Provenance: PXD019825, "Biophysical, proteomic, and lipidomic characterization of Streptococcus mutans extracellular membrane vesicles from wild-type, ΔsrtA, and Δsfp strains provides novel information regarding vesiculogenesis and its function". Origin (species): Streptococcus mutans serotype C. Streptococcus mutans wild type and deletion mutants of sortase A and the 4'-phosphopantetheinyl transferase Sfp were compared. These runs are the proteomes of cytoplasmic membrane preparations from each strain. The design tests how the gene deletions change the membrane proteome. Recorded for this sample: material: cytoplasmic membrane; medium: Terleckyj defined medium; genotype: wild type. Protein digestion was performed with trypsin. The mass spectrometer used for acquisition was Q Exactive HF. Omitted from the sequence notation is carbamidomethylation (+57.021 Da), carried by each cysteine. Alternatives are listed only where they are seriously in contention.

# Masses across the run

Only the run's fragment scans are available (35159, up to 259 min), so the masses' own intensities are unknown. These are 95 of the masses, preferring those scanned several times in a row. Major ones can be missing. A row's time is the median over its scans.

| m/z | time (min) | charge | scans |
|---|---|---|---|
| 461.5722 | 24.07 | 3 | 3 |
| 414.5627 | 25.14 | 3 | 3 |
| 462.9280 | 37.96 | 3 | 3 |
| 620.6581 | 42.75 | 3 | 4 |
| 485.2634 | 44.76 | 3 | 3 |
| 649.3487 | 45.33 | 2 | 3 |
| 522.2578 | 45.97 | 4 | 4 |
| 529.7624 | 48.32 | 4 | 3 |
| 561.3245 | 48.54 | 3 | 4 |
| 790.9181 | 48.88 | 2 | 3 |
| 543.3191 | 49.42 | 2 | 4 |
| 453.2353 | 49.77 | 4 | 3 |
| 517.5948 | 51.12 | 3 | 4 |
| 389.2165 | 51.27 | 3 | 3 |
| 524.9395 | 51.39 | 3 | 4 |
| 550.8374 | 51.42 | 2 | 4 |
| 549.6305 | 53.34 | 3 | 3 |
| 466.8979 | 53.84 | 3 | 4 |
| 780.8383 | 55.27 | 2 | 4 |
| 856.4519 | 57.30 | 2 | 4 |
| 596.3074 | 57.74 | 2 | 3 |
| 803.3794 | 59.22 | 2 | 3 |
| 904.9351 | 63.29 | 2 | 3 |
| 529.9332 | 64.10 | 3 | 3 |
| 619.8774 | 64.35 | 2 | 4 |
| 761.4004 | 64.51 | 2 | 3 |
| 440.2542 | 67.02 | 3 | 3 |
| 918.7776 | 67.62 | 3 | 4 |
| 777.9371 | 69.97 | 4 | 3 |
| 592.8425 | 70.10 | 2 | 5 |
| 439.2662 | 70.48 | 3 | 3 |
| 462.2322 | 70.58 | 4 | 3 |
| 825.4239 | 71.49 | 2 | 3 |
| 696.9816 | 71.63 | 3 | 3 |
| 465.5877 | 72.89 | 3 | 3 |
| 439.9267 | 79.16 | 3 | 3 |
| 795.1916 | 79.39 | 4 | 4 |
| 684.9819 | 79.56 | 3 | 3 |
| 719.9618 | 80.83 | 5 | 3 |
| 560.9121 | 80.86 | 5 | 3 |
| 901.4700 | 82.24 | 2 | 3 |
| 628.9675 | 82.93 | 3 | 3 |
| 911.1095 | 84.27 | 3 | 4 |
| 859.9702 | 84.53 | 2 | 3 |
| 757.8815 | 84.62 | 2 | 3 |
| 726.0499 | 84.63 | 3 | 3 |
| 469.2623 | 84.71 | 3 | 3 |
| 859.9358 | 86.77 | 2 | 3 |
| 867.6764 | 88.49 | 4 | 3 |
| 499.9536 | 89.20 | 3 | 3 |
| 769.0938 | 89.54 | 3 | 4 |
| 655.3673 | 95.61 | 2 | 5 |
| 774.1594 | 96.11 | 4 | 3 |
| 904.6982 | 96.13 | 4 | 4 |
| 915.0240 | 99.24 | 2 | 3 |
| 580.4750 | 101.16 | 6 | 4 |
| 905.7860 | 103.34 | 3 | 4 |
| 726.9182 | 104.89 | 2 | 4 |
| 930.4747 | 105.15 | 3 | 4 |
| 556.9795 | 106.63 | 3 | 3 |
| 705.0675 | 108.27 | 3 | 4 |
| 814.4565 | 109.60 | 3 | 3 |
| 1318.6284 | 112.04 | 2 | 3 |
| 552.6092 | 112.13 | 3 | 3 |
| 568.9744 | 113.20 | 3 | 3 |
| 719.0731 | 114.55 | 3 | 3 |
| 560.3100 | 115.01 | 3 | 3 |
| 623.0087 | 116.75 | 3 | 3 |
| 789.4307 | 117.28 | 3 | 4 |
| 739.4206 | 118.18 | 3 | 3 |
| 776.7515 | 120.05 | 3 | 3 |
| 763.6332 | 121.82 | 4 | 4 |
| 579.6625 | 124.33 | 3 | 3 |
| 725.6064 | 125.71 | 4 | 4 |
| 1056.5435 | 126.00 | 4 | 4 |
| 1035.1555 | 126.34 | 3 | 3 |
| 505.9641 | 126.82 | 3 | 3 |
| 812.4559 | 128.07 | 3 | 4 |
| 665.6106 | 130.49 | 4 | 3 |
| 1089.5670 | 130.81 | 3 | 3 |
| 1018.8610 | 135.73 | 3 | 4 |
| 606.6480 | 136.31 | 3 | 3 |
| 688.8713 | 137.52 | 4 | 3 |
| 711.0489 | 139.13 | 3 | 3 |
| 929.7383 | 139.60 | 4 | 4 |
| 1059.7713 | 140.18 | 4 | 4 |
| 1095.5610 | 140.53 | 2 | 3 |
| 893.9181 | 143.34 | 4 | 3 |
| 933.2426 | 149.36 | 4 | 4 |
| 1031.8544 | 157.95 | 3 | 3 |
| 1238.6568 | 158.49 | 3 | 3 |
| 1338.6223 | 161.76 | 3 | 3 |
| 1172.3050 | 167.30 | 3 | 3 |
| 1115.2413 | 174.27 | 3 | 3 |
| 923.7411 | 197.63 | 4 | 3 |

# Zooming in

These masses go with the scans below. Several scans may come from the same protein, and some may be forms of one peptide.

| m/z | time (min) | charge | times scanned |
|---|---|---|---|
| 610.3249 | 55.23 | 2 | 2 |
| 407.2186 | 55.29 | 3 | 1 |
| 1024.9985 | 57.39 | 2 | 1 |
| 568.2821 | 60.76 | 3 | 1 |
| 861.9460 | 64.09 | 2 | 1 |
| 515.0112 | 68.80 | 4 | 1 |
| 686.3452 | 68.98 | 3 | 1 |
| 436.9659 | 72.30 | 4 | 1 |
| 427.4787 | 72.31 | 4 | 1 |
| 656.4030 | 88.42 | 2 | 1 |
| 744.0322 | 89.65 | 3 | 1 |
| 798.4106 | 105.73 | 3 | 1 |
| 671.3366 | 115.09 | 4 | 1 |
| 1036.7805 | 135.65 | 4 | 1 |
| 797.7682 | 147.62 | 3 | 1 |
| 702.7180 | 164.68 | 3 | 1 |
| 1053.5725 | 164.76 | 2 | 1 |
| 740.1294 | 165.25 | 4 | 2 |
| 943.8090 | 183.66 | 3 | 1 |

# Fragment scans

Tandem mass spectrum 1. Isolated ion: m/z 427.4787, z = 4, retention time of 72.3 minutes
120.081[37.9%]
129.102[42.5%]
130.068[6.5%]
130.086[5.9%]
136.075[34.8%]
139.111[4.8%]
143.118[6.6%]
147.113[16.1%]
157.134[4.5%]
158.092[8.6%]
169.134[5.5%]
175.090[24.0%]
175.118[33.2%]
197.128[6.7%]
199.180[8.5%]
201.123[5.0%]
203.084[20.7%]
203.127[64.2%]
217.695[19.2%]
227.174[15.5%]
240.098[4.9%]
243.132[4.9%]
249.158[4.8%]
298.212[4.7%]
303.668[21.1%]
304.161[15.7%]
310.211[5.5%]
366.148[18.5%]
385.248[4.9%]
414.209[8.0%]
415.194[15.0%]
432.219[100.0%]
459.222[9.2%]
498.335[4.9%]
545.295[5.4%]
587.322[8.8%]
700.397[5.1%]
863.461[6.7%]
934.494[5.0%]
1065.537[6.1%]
Fragment assignments: 175.118 is y1, 304.161 is y2, 432.219 is y3, 203.084 is b2, 366.148 is b3, 1065.537 is b9, 158.092 is y1-NH3, 414.209 is y3-H2O, 415.194 is y3-NH3, 175.090 is a2, 169.134 is internal PV-CO, 197.128 is internal PV, 459.222 is internal PVFD, 120.081 is imm. F, 136.075 is imm. Y
Candidate peptides:
1) MAYLKPVFDPIQER (prob. 0.99)
From: Membrane protein insertase YidC 2 (yidC2, Q8DSP8)

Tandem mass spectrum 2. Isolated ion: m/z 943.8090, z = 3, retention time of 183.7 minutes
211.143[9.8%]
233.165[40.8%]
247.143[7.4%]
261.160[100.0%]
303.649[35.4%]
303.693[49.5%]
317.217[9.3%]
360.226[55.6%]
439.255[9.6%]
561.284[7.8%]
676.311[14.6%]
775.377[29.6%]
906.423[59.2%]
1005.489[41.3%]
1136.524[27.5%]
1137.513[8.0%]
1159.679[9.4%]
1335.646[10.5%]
Fragment assignments: 317.217 is y3, 561.284 is y5, 676.311 is y6, 775.377 is y7, 906.423 is y8, 1005.489 is y9, 1136.524 is y10, 261.160 is b2, 360.226 is b3, 233.165 is a2, 211.143 is internal PI, 247.143 is internal FV, 439.255 is internal PIID
Candidate peptides:
1) LFVLSPIIDAFFDNTMVMVDDEAVK (prob. 0.90)
From: Glycine--tRNA ligase beta subunit (glyS, Q8CWY5)

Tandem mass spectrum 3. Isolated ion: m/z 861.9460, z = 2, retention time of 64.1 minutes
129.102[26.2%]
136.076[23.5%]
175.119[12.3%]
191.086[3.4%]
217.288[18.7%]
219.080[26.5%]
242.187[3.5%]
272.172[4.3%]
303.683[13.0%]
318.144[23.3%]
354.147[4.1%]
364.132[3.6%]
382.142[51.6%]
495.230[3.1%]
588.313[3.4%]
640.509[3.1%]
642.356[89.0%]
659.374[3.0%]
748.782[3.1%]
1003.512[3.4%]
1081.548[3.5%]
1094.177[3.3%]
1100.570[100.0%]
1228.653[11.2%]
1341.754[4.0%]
Compared with scan 1, the neutral mass is about 15.99 Da heavier. Recurring here: that scan's y1. Shifted by that mass: scan 1's b2 to 219.080, b3 to 382.142, b9 to 1081.548.
Fragment assignments: 175.119 is y1, 642.356 is y5, 1003.512 is y8, 1100.570 is y9, 1228.653 is y10, 1341.754 is y11, 219.080 is b2, 382.142 is b3, 495.230 is b4, 1081.548 is b9, 318.144 is b3-CH4SO, 364.132 is b3-H2O, 191.086 is a2, 354.147 is a3, 242.187 is internal LK, 136.076 is imm. Y
Candidate peptides:
1) M[Oxidation]AYLKPVFDPIQER (prob. 0.99)
From: Membrane protein insertase YidC 2 (yidC2, Q8DSP8)

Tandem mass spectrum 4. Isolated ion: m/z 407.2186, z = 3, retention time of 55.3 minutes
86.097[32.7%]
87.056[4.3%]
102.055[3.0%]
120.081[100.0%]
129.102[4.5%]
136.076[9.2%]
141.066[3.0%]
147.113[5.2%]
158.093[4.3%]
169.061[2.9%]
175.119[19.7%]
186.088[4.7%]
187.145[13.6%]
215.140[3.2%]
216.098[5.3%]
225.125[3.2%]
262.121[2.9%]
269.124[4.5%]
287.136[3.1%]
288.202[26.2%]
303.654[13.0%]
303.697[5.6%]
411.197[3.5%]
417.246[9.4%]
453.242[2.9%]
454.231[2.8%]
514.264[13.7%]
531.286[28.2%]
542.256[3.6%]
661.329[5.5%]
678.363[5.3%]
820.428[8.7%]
Fragment assignments: 175.119 is y1, 288.202 is y2, 417.246 is y3, 531.286 is y4, 678.363 is y5, 820.428 is y7, 186.088 is b2, 287.136 is b3, 514.264 is y4-NH3, 661.329 is y5-NH3, 169.061 is b2-NH3, 269.124 is b3-H2O, 453.242 is b5-H2O, 454.231 is b5-NH3, 158.093 is a2, 187.145 is internal TI-CO, 215.140 is internal TI, 216.098 is internal NT, 262.121 is internal FN, 86.097 is imm. L/I, 87.056 is imm. N, 102.055 is imm. E, 120.081 is imm. F
Candidate peptides:
1) ANTIAAFNEIR (prob. 0.99)
From: Glycine--tRNA ligase beta subunit (glyS, Q8CWY5)

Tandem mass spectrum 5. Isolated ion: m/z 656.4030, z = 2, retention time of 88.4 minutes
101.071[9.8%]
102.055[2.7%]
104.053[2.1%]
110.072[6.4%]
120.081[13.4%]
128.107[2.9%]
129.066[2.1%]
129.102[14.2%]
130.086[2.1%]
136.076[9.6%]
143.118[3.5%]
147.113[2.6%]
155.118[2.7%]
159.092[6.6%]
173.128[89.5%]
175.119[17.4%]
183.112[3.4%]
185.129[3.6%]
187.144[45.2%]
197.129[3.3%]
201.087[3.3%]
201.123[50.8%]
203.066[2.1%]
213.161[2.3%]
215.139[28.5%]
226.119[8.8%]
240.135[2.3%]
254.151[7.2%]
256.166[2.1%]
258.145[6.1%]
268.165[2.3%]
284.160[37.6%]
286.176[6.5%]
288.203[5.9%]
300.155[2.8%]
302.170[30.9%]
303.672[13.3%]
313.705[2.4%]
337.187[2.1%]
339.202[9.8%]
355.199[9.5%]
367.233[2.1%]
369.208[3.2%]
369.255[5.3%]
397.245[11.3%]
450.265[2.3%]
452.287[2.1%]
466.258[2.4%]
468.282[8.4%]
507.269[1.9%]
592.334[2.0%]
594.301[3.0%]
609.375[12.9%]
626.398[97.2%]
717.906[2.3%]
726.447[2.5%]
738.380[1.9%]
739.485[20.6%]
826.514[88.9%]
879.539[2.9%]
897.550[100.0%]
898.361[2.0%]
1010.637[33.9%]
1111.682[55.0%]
Fragment assignments: 175.119 is y1, 288.203 is y2, 626.398 is y5, 739.485 is y6, 826.514 is y7, 897.550 is y8, 1010.637 is y9, 1111.682 is y10, 201.123 is b2, 302.170 is b3, 609.375 is y5-NH3, 879.539 is y8-H2O, 183.112 is b2-H2O, 284.160 is b3-H2O, 397.245 is b4-H2O, 468.282 is b5-H2O, 173.128 is a2, 185.129 is internal LA, 187.144 is internal TL-CO, 197.129 is internal TL-H2O, 215.139 is internal TL, 226.119 is internal PQ, 268.165 is internal TLA-H2O, 286.176 is internal TLA, 339.202 is internal LPQ, 452.287 is internal LPQI, 101.071 is imm. Q
Candidate peptides:
1) TVTLASLPQIIR (prob. 0.99)
From: Polysaccharide deacetylase (IGS65_004880, A0AAX1K139)

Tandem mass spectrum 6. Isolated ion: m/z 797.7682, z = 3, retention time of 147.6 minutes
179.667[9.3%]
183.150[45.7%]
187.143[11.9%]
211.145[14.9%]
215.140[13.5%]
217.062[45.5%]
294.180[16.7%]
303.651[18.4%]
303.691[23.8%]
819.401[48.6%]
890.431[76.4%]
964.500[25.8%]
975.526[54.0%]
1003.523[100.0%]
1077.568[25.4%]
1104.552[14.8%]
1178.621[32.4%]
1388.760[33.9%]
Fragment assignments: 964.500 is y8, 1077.568 is y9, 1178.621 is y10, 1388.760 is y12, 819.401 is b7, 890.431 is b8, 1003.523 is b9, 975.526 is a9, 183.150 is internal LP-CO, 211.145 is internal LP
Candidate peptides:
1) ERGITFDALPITLEEFVEAIK (prob. 0.90)
From: Energy-coupling factor transporter ATP-binding protein EcfA2 (ecfA2, Q8DRS0)

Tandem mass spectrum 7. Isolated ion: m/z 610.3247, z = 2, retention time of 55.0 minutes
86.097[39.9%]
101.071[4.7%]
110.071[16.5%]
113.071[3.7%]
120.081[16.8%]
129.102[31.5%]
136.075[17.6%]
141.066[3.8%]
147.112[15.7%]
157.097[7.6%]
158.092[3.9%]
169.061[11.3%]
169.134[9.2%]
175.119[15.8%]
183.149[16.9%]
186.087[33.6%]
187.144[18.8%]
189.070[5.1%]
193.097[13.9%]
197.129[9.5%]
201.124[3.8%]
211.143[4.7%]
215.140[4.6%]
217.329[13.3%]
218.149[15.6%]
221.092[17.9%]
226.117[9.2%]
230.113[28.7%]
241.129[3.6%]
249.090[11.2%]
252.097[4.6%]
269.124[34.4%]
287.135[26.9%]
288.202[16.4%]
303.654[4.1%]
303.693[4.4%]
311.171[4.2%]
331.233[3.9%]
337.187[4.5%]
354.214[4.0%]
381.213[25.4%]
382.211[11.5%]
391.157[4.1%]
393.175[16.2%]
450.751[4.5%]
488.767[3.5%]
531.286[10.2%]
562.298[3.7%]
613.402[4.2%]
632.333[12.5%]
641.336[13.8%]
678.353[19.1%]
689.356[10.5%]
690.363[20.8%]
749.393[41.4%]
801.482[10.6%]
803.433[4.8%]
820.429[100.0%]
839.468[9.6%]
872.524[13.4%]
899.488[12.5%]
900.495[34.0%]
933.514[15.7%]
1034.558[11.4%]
The same neutral mass as scan 4, in a different charge state and at about the same time. Shared peaks include that scan's b2, b3, y1, y2, y4, y5 and y7.
Fragment assignments: 175.119 is y1, 288.202 is y2, 531.286 is y4, 678.353 is y5, 749.393 is y6, 820.429 is y7, 933.514 is y8, 1034.558 is y9, 186.087 is b2, 287.135 is b3, 689.356 is b7, 169.061 is b2-NH3, 269.124 is b3-H2O, 382.211 is b4-H2O, 158.092 is a2, 187.144 is internal TI-CO, 197.129 is internal TI-H2O, 215.140 is internal TI, 86.097 is imm. L/I, 120.081 is imm. F
Candidate peptides:
1) ANTIAAFNEIR (prob. 0.99)
From: Glycine--tRNA ligase beta subunit (glyS, Q8CWY5)

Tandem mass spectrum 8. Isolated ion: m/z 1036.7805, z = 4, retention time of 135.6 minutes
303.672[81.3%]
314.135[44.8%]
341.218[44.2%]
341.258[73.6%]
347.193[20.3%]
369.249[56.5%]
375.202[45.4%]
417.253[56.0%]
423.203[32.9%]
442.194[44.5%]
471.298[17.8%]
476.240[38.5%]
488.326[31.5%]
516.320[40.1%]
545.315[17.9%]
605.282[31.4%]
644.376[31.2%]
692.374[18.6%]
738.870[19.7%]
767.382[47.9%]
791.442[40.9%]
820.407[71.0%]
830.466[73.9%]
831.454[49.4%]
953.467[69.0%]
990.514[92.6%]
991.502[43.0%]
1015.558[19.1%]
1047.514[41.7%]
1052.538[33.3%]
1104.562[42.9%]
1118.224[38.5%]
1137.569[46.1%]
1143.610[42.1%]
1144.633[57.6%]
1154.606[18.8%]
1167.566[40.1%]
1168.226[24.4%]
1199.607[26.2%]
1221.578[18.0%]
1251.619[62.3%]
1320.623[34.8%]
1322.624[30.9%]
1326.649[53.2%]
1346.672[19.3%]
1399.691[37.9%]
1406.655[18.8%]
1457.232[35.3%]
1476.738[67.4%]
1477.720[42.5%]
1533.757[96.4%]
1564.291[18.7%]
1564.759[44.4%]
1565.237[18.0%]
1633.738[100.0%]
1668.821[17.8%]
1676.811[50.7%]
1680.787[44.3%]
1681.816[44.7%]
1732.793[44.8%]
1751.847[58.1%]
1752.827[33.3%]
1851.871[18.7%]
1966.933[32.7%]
Fragment assignments: 347.193 is y3, 476.240 is y4, 605.282 is y5, 820.407 is y7, 990.514 is y9, 1137.569 is y10, 1251.619 is y11, 1476.738 is y13, 738.870 is y13²⁺, 1533.757 is y14, 767.382 is y14²⁺, 1751.847 is y16, 1047.514 is y19²⁺, 1399.691 is y25²⁺, 1676.811 is y30²⁺, 1118.224 is y30³⁺, 369.249 is b4, 516.320 is b5, 644.376 is b6, 791.442 is b7, 1104.562 is b10, 488.326 is a5, 314.135 is internal PES, 375.202 is internal VFQ, 417.253 is internal GLVF, 423.203 is internal FQF, 442.194 is internal PESQ
Candidate peptides:
1) VGLVFQFPESQLFDETVLKDVAFGPQNFGISKEEAEK as its M+1 isotope (prob. 0.85)
From: Energy-coupling factor transporter ATP-binding protein EcfA2 (ecfA2, Q8DRS0)

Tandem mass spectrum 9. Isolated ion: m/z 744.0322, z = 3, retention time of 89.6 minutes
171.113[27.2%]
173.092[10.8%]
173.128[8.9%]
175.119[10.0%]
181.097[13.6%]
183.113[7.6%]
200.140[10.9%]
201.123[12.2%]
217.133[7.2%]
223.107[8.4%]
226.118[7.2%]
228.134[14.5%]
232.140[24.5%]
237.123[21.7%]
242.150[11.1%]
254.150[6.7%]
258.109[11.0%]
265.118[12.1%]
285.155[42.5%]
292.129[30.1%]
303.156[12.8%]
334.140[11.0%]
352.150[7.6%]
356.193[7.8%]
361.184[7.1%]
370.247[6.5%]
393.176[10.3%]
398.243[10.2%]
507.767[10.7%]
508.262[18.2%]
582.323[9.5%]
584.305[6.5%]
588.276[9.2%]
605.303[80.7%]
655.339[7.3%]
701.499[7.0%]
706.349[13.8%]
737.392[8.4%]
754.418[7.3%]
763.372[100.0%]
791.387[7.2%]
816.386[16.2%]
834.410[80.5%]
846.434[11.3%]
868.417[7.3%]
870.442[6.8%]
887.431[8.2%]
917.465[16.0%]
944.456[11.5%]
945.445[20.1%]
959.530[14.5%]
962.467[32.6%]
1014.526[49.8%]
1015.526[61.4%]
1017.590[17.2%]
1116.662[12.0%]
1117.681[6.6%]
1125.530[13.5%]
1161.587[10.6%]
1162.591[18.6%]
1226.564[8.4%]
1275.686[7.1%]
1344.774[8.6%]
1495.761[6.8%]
Fragment assignments: 175.119 is y1, 232.140 is y2, 361.184 is y3, 181.097 is y3²⁺, 605.303 is y5, 303.156 is y5²⁺, 706.349 is y6, 763.372 is y7, 834.410 is y8, 962.467 is y9, 1125.530 is y10, 171.113 is b2, 285.155 is b3, 398.243 is b4, 655.339 is b6, 588.276 is y5-NH3, 944.456 is y9-H2O, 945.445 is y9-NH3, 370.247 is a4, 200.140 is internal IN-CO, 228.134 is internal IN, 237.123 is internal YT-CO, 242.150 is internal LQ, 258.109 is internal QE, 265.118 is internal YT, 292.129 is internal YQ, 334.140 is internal FEG, 352.150 is internal SYT, 356.193 is internal NLQ, 393.176 is internal TYQ
Candidate peptides:
1) GINLQEVSYTYQAGTPFEGR (prob. 0.99)
From: Energy-coupling factor transporter ATP-binding protein EcfA2 (ecfA2, Q8DRS0)

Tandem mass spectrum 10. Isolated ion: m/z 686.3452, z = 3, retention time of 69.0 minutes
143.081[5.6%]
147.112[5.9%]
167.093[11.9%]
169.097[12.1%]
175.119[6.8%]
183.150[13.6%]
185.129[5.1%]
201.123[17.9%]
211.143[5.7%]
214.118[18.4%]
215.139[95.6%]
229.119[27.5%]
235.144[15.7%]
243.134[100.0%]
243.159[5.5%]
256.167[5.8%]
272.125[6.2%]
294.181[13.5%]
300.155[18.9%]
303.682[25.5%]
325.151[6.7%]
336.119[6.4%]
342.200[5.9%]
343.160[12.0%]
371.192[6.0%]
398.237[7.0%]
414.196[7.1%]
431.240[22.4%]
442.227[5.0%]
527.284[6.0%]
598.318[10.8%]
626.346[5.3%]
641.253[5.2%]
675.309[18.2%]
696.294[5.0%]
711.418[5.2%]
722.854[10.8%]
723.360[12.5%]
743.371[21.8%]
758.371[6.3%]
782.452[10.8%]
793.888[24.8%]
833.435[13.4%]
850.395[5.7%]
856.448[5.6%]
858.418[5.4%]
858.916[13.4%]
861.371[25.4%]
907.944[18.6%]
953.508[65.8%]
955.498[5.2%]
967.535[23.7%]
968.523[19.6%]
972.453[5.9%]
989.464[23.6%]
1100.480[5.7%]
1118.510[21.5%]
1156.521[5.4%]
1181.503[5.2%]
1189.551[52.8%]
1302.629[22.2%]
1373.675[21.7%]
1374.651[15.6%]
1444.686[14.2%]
Fragment assignments: 147.112 is y1, 294.181 is y2, 431.240 is y3, 675.309 is y5, 861.371 is y7, 989.464 is y8, 1118.510 is y9, 1189.551 is y10, 1302.629 is y11, 1373.675 is y12, 1444.686 is y13, 722.854 is y13²⁺, 758.371 is y14²⁺, 793.888 is y15²⁺, 858.418 is y16²⁺, 907.944 is y17²⁺, 972.453 is y18²⁺, 243.134 is b2, 342.200 is b3, 215.139 is a2, 143.081 is internal AA, 185.129 is internal AL, 201.123 is internal EV-CO, 214.118 is internal AAA, 229.119 is internal EV, 256.167 is internal AAL, 272.125 is internal EAA, 300.155 is internal VEA, 343.160 is internal EAAA, 371.192 is internal VEAA, 723.360 is y13²⁺+i
Candidate peptides:
1) LEVEAAAALAEKADEDHFK (prob. 0.99)
From: Glycine--tRNA ligase beta subunit (glyS, Q8CWY5)

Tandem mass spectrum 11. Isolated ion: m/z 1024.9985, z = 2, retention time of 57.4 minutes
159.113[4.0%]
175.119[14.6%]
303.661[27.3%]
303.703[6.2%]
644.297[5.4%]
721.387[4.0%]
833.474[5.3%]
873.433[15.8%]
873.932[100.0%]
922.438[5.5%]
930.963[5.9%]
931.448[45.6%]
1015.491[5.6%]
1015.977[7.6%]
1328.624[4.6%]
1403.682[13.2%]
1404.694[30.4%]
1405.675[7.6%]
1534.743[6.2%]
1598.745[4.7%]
Fragment assignments: none made
Candidate peptides: no peptide assigned

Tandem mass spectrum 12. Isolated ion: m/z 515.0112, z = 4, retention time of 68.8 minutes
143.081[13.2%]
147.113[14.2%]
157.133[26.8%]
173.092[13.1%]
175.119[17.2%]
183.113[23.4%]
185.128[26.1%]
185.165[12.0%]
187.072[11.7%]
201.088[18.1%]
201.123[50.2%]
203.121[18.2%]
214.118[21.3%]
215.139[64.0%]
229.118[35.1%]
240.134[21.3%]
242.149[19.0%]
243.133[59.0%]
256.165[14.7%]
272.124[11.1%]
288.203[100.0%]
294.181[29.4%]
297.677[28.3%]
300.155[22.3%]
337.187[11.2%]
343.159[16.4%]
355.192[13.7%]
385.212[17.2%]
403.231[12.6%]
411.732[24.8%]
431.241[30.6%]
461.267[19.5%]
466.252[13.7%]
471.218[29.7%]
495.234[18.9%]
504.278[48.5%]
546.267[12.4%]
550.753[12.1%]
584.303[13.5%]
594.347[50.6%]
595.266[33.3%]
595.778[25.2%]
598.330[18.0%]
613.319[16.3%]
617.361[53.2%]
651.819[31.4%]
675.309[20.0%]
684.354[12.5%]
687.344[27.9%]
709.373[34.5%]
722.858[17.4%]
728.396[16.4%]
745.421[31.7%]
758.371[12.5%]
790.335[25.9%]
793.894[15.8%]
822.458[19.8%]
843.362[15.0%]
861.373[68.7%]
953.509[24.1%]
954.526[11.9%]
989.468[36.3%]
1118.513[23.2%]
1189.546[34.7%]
Same neutral mass as scan 10, in a different charge state and at about the same time. The peaks in common include scan 10's y5, y7, y8, y9, y10, y13²⁺, y14²⁺ and y15²⁺.
Fragment assignments: 147.113 is y1, 294.181 is y2, 431.241 is y3, 546.267 is y4, 675.309 is y5, 790.335 is y6, 861.373 is y7, 989.468 is y8, 495.234 is y8²⁺, 1118.513 is y9, 1189.546 is y10, 651.819 is y11²⁺, 687.344 is y12²⁺, 722.858 is y13²⁺, 758.371 is y14²⁺, 793.894 is y15²⁺, 243.133 is b2, 613.319 is b6, 684.354 is b7, 843.362 is y7-H2O, 550.753 is y9-H2O²⁺, 215.139 is a2, 214.118 is internal AAA, 256.165 is internal AAL, 272.124 is internal EAA, 343.159 is internal EAAA
Candidate peptides:
1) LEVEAAAALAEKADEDHFK (prob. 0.99)
From: Glycine--tRNA ligase beta subunit (glyS, Q8CWY5)
Likely co-fragmented peptide: EGLMTTIHAYTGDQMVLDGPHRK (5+, m/z 514.85): 187.072 is b2, 300.155 is b3, 594.347 is y5, 709.373 is y6, 822.458 is y7

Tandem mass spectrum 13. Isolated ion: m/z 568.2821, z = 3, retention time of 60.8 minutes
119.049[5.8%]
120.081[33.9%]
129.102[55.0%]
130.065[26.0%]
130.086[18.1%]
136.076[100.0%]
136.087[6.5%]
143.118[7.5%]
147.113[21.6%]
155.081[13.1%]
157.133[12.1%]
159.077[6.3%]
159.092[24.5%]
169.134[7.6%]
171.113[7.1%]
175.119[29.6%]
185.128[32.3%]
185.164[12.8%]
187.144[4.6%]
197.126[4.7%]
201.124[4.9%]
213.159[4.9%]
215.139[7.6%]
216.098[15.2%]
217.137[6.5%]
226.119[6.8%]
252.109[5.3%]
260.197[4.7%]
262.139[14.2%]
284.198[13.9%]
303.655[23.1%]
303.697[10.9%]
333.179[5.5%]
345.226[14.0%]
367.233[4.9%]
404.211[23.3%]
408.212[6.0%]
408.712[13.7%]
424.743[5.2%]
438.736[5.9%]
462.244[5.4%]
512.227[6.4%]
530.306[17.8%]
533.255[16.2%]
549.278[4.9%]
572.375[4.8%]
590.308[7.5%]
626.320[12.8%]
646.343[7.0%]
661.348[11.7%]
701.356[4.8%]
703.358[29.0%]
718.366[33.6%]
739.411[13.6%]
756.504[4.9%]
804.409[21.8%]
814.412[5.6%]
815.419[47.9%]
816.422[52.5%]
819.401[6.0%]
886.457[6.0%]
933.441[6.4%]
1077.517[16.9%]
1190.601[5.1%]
Fragment assignments: 147.113 is y1, 262.139 is y2, 333.179 is y3, 404.211 is y4, 533.255 is y5, 646.343 is y6, 703.358 is y7, 804.409 is y8, 1077.517 is y10, 1190.601 is y11, 512.227 is b5, 129.102 is y1-H2O, 130.086 is y1-NH3, 252.109 is internal GGH, 462.244 is internal PGGHL, 549.278 is internal PGGHLS, 136.076 is imm. Y, 159.092 is imm. W
Candidate peptides:
1) YPGGHLSWTGLEAADK as its M+1 isotope (prob. 0.99)
From: Polysaccharide deacetylase (IGS65_004880, A0AAX1K139)

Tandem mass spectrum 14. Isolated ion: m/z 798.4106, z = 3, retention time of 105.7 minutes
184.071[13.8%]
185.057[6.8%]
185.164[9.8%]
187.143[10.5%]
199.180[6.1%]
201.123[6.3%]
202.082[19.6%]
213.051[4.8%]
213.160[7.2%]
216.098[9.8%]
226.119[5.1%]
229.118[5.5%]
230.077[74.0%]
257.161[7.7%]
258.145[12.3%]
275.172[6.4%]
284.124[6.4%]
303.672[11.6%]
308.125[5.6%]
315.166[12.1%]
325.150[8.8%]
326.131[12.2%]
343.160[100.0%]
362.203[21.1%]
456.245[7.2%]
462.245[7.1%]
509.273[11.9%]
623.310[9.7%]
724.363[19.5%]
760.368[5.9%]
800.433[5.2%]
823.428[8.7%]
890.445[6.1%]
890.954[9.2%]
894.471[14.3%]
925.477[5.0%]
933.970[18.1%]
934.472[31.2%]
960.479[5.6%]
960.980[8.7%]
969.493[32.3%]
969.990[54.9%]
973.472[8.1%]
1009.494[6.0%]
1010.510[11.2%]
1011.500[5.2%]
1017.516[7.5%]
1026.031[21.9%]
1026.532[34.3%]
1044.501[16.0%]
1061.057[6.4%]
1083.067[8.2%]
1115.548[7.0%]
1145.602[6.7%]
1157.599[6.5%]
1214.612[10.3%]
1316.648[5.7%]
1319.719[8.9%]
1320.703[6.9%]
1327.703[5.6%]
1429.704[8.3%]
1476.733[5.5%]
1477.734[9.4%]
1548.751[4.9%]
Fragment assignments: 275.172 is y2, 362.203 is y3, 509.273 is y4, 623.310 is y5, 724.363 is y6, 823.428 is y7, 894.471 is y8, 1009.494 is y9, 1476.733 is y13, 890.445 is y15²⁺, 933.970 is y16²⁺, 969.493 is y17²⁺, 1026.031 is y18²⁺, 230.077 is b2, 343.160 is b3, 456.245 is b4, 257.161 is y2-H2O, 258.145 is y2-NH3, 960.479 is y17-H2O²⁺, 960.980 is y17-NH3²⁺, 1017.516 is y18-NH3²⁺, 213.051 is b2-NH3, 325.150 is b3-H2O, 326.131 is b3-NH3, 934.472 is b17-NH3²⁺, 1115.548 is b20-NH3²⁺, 202.082 is a2, 315.166 is a3, 201.123 is internal VT, 216.098 is internal TN, 226.119 is internal PQ, 229.118 is internal DL, 462.245 is internal ASFR, 890.954 is y15²⁺+i, 969.990 is y17²⁺+i, 1026.532 is y18²⁺+i, 1477.734 is y13+i
Candidate peptides:
1) NDLLASFRPQIEDAVTNFSQK (prob. 0.99)
From: AI-2E family transporter (IGS65_001390, A0AAX1K3M8)

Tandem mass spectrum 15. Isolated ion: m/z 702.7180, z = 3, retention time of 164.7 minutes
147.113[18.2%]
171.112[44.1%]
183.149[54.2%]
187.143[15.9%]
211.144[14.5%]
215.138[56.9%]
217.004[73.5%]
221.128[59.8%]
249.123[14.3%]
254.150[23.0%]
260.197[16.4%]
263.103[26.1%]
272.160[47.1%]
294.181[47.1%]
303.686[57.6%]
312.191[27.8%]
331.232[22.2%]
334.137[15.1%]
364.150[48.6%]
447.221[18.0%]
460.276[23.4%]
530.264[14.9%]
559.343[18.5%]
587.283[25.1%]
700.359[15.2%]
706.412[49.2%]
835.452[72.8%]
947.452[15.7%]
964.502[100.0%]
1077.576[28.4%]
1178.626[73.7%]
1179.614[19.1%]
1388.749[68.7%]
Against scan 6, this peptide measures about 285.15 Da lighter. Shared peaks include that scan's y8, y9, y10 and y12.
Fragment assignments: 147.113 is y1, 260.197 is y2, 331.232 is y3, 460.276 is y4, 559.343 is y5, 706.412 is y6, 835.452 is y7, 964.502 is y8, 1077.576 is y9, 1178.626 is y10, 1388.749 is y12, 171.112 is b2, 272.160 is b3, 254.150 is b3-H2O, 587.283 is b6-H2O, 700.359 is b7-H2O, 183.149 is internal LP-CO, 187.143 is internal IT-CO, 211.144 is internal LP, 215.138 is internal IT, 221.128 is internal TF-CO, 249.123 is internal TF, 263.103 is internal FD, 294.181 is internal PIT-H2O, 312.191 is internal PIT, 334.137 is internal FDA, 364.150 is internal TFD, 447.221 is internal FDAL
Candidate peptides:
1) GITFDALPITLEEFVEAIK (prob. 0.99)
From: Energy-coupling factor transporter ATP-binding protein EcfA2 (ecfA2, Q8DRS0)

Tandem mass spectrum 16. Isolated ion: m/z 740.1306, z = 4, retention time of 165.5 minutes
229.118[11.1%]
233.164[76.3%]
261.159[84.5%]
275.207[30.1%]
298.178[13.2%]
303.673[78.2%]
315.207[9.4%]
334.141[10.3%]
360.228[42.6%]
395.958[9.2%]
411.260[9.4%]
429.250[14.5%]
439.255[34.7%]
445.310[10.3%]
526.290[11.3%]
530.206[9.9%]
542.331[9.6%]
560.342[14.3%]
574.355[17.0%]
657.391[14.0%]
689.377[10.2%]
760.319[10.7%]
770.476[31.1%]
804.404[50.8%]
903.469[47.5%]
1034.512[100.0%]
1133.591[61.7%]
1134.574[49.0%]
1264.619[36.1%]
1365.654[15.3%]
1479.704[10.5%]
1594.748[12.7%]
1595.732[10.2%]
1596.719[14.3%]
Compared with scan 2, the neutral mass is about 128.09 Da heavier. Shared peaks include that scan's b2 and b3. Moved by the same mass: that scan's y3 to 445.310 (y4 here), y5 to 689.377 (y6 here), y6 to 804.404 (y7 here), y7 to 903.469 (y8 here), y8 to 1034.512 (y9 here).
Fragment assignments: 275.207 is y2, 445.310 is y4, 574.355 is y5, 689.377 is y6, 804.404 is y7, 903.469 is y8, 1034.512 is y9, 1133.591 is y10, 1264.619 is y11, 1365.654 is y12, 1479.704 is y13, 1594.748 is y14, 261.159 is b2, 360.228 is b3, 560.342 is b5, 657.391 is b6, 770.476 is b7, 542.331 is b5-H2O, 233.164 is a2, 229.118 is internal ID, 411.260 is internal LSPI, 439.255 is internal PIID
Candidate peptides:
1) LFVLSPIIDAFFDNTMVMVDDEAVKK (prob. 0.99)
From: Glycine--tRNA ligase beta subunit (glyS, Q8CWY5)

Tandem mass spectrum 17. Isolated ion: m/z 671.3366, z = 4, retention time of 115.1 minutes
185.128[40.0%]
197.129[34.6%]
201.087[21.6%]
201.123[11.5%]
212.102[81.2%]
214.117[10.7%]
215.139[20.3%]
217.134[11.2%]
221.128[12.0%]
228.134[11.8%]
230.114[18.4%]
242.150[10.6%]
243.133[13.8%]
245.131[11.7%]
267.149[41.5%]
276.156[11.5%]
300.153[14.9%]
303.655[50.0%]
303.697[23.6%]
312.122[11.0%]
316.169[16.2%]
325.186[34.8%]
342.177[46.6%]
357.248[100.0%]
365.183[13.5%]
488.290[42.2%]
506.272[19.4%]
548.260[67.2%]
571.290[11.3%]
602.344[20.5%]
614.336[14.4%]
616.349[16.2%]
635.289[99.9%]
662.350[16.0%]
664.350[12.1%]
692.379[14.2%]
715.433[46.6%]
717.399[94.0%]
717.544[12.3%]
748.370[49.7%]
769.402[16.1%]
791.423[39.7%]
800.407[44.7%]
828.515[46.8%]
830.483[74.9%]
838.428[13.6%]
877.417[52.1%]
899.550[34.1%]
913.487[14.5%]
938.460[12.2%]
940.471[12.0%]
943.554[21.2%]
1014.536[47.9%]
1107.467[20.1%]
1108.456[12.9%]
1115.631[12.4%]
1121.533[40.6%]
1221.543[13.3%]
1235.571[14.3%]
Fragment assignments: 548.260 is y5, 635.289 is y6, 748.370 is y7, 877.417 is y8, 1121.533 is y10, 1235.571 is y11, 185.128 is b2, 316.169 is b3
Candidate peptides:
1) LAMVGISEELFEKNPFELSGGQMR (prob. 0.90)
From: Energy-coupling factor transporter ATP-binding protein EcfA2 (ecfA2, Q8DRS0)

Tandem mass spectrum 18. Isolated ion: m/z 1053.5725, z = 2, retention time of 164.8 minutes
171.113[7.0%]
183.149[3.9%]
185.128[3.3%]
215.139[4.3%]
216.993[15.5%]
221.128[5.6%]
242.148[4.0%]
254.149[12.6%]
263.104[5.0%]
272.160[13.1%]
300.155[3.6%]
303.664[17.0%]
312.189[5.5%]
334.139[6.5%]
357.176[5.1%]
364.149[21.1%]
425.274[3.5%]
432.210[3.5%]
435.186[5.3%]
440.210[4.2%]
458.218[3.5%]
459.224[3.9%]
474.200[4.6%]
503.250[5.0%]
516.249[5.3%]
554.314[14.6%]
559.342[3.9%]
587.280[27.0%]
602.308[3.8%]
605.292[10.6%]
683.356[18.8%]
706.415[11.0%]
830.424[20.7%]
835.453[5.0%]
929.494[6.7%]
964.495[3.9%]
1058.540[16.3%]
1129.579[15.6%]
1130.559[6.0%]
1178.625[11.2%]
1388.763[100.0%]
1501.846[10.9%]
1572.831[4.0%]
Same neutral mass as scan 15, at another charge and at about the same time. Shared peaks include scan 15's b2, b3, y5, y6, y7, y8, y10 and y12.
Fragment assignments: 559.342 is y5, 706.415 is y6, 835.453 is y7, 964.495 is y8, 1178.625 is y10, 1388.763 is y12, 1501.846 is y13, 171.113 is b2, 272.160 is b3, 605.292 is b6, 254.149 is b3-H2O, 516.249 is b5-H2O, 587.280 is b6-H2O, 185.128 is internal AL, 215.139 is internal IT, 263.104 is internal FD, 300.155 is internal DAL, 312.189 is internal PIT, 334.139 is internal FDA, 364.149 is internal TFD, 425.274 is internal LPIT, 435.186 is internal TFDA, 554.314 is internal PITLE, 683.356 is internal PITLEE
Candidate peptides:
1) GITFDALPITLEEFVEAIK (prob. 0.99)
From: Energy-coupling factor transporter ATP-binding protein EcfA2 (ecfA2, Q8DRS0)

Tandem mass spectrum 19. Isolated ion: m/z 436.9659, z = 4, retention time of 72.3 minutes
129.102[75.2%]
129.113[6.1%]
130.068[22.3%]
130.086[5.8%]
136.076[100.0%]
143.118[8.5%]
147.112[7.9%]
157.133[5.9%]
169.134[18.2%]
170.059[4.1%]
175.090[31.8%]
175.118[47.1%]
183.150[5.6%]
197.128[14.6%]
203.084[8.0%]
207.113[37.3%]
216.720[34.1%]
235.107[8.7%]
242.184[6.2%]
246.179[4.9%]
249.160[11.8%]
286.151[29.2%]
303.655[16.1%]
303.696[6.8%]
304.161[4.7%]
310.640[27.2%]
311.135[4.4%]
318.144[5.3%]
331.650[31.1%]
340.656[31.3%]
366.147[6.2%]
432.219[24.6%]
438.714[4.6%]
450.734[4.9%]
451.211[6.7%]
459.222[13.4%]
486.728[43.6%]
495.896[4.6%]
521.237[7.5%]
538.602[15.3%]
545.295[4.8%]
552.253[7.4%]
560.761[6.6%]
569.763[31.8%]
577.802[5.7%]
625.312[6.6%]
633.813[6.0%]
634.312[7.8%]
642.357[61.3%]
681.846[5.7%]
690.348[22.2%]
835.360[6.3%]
Compared with scan 1, the neutral mass is about 37.95 Da heavier. The peaks in common include scan 1's b2, b3, y1, y2 and y3.
Fragment assignments: 175.118 is y1, 304.161 is y2, 432.219 is y3, 642.357 is y5, 521.237 is y8²⁺, 569.763 is y9²⁺, 633.813 is y10²⁺, 690.348 is y11²⁺, 538.602 is y13³⁺, 203.084 is b2, 366.147 is b3, 552.253 is b9²⁺, 286.151 is y2-H2O, 560.761 is y9-H2O²⁺, 681.846 is y11-NH3²⁺, 175.090 is a2, 169.134 is internal PV-CO, 197.128 is internal PV, 207.113 is internal AY-CO, 235.107 is internal AY, 242.184 is internal LK, 129.113 is imm. R, 136.076 is imm. Y, 634.312 is y10²⁺+i
Candidate peptides:
1) MAYLKPVFDPIQER with a calcium ion in place of two protons (+37.947 Da); the site is not settled (prob. 0.90)
From: Membrane protein insertase YidC 2 (yidC2, Q8DSP8)

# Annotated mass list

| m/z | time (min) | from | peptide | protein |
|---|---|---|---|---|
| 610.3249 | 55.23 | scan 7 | ANTIAAFNEIR | glyS |
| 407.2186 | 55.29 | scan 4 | ANTIAAFNEIR | glyS |
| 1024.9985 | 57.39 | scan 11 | unknown | - |
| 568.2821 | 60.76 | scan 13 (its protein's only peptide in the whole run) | YPGGHLSWTGLEAADK as its M+1 isotope | Polysaccharide deacetylase (A0AAX1K139) (rests on one peptide) |
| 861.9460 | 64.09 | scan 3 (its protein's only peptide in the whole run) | M[Oxidation]AYLKPVFDPIQER | yidC2 (rests on one peptide) |
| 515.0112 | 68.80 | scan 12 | LEVEAAAALAEKADEDHFK | glyS |
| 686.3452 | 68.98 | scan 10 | LEVEAAAALAEKADEDHFK | glyS |
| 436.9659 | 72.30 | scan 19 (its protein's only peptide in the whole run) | MAYLKPVFDPIQER and a calcium ion in place of two protons (+37.947 Da), position not fixed by the fragments | yidC2 (rests on one peptide) |
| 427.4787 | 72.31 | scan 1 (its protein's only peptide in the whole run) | MAYLKPVFDPIQER | yidC2 (rests on one peptide) |
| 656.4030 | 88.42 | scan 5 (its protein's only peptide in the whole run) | TVTLASLPQIIR | Polysaccharide deacetylase (A0AAX1K139) (rests on one peptide) |
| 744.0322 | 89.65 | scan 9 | GINLQEVSYTYQAGTPFEGR | ecfA2 |
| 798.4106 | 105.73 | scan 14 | NDLLASFRPQIEDAVTNFSQK | AI-2E family transporter (A0AAX1K3M8) |
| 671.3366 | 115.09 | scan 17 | LAMVGISEELFEKNPFELSGGQMR | ecfA2 |
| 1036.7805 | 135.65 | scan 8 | VGLVFQFPESQLFDETVLKDVAFGPQNFGISKEEAEK as its M+1 isotope | ecfA2 |
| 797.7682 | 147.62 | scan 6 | ERGITFDALPITLEEFVEAIK | ecfA2 |
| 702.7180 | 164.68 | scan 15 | GITFDALPITLEEFVEAIK | ecfA2 |
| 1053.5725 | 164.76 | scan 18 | GITFDALPITLEEFVEAIK | ecfA2 |
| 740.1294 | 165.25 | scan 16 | LFVLSPIIDAFFDNTMVMVDDEAVKK | glyS |
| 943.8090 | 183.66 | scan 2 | LFVLSPIIDAFFDNTMVMVDDEAVK | glyS |

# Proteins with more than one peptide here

- Scans 2, 4, 7, 10, 12 and 16: 4 peptides of Glycine--tRNA ligase beta subunit (glyS, Q8CWY5). These scans cover residues 556-574, 629-654 and 667-677 of its 679 residues.
- Scans 5 and 13: 2 peptides of Polysaccharide deacetylase (IGS65_004880, A0AAX1K139). These scans cover residues 212-227 and 287-298 of its 311 residues.
- Scans 6, 8, 9, 15, 17 and 18: 5 peptides of Energy-coupling factor transporter ATP-binding protein EcfA2 (ecfA2, Q8DRS0). These scans cover residues 2-21, 87-123, 129-152 and 258-278 of its 280 residues.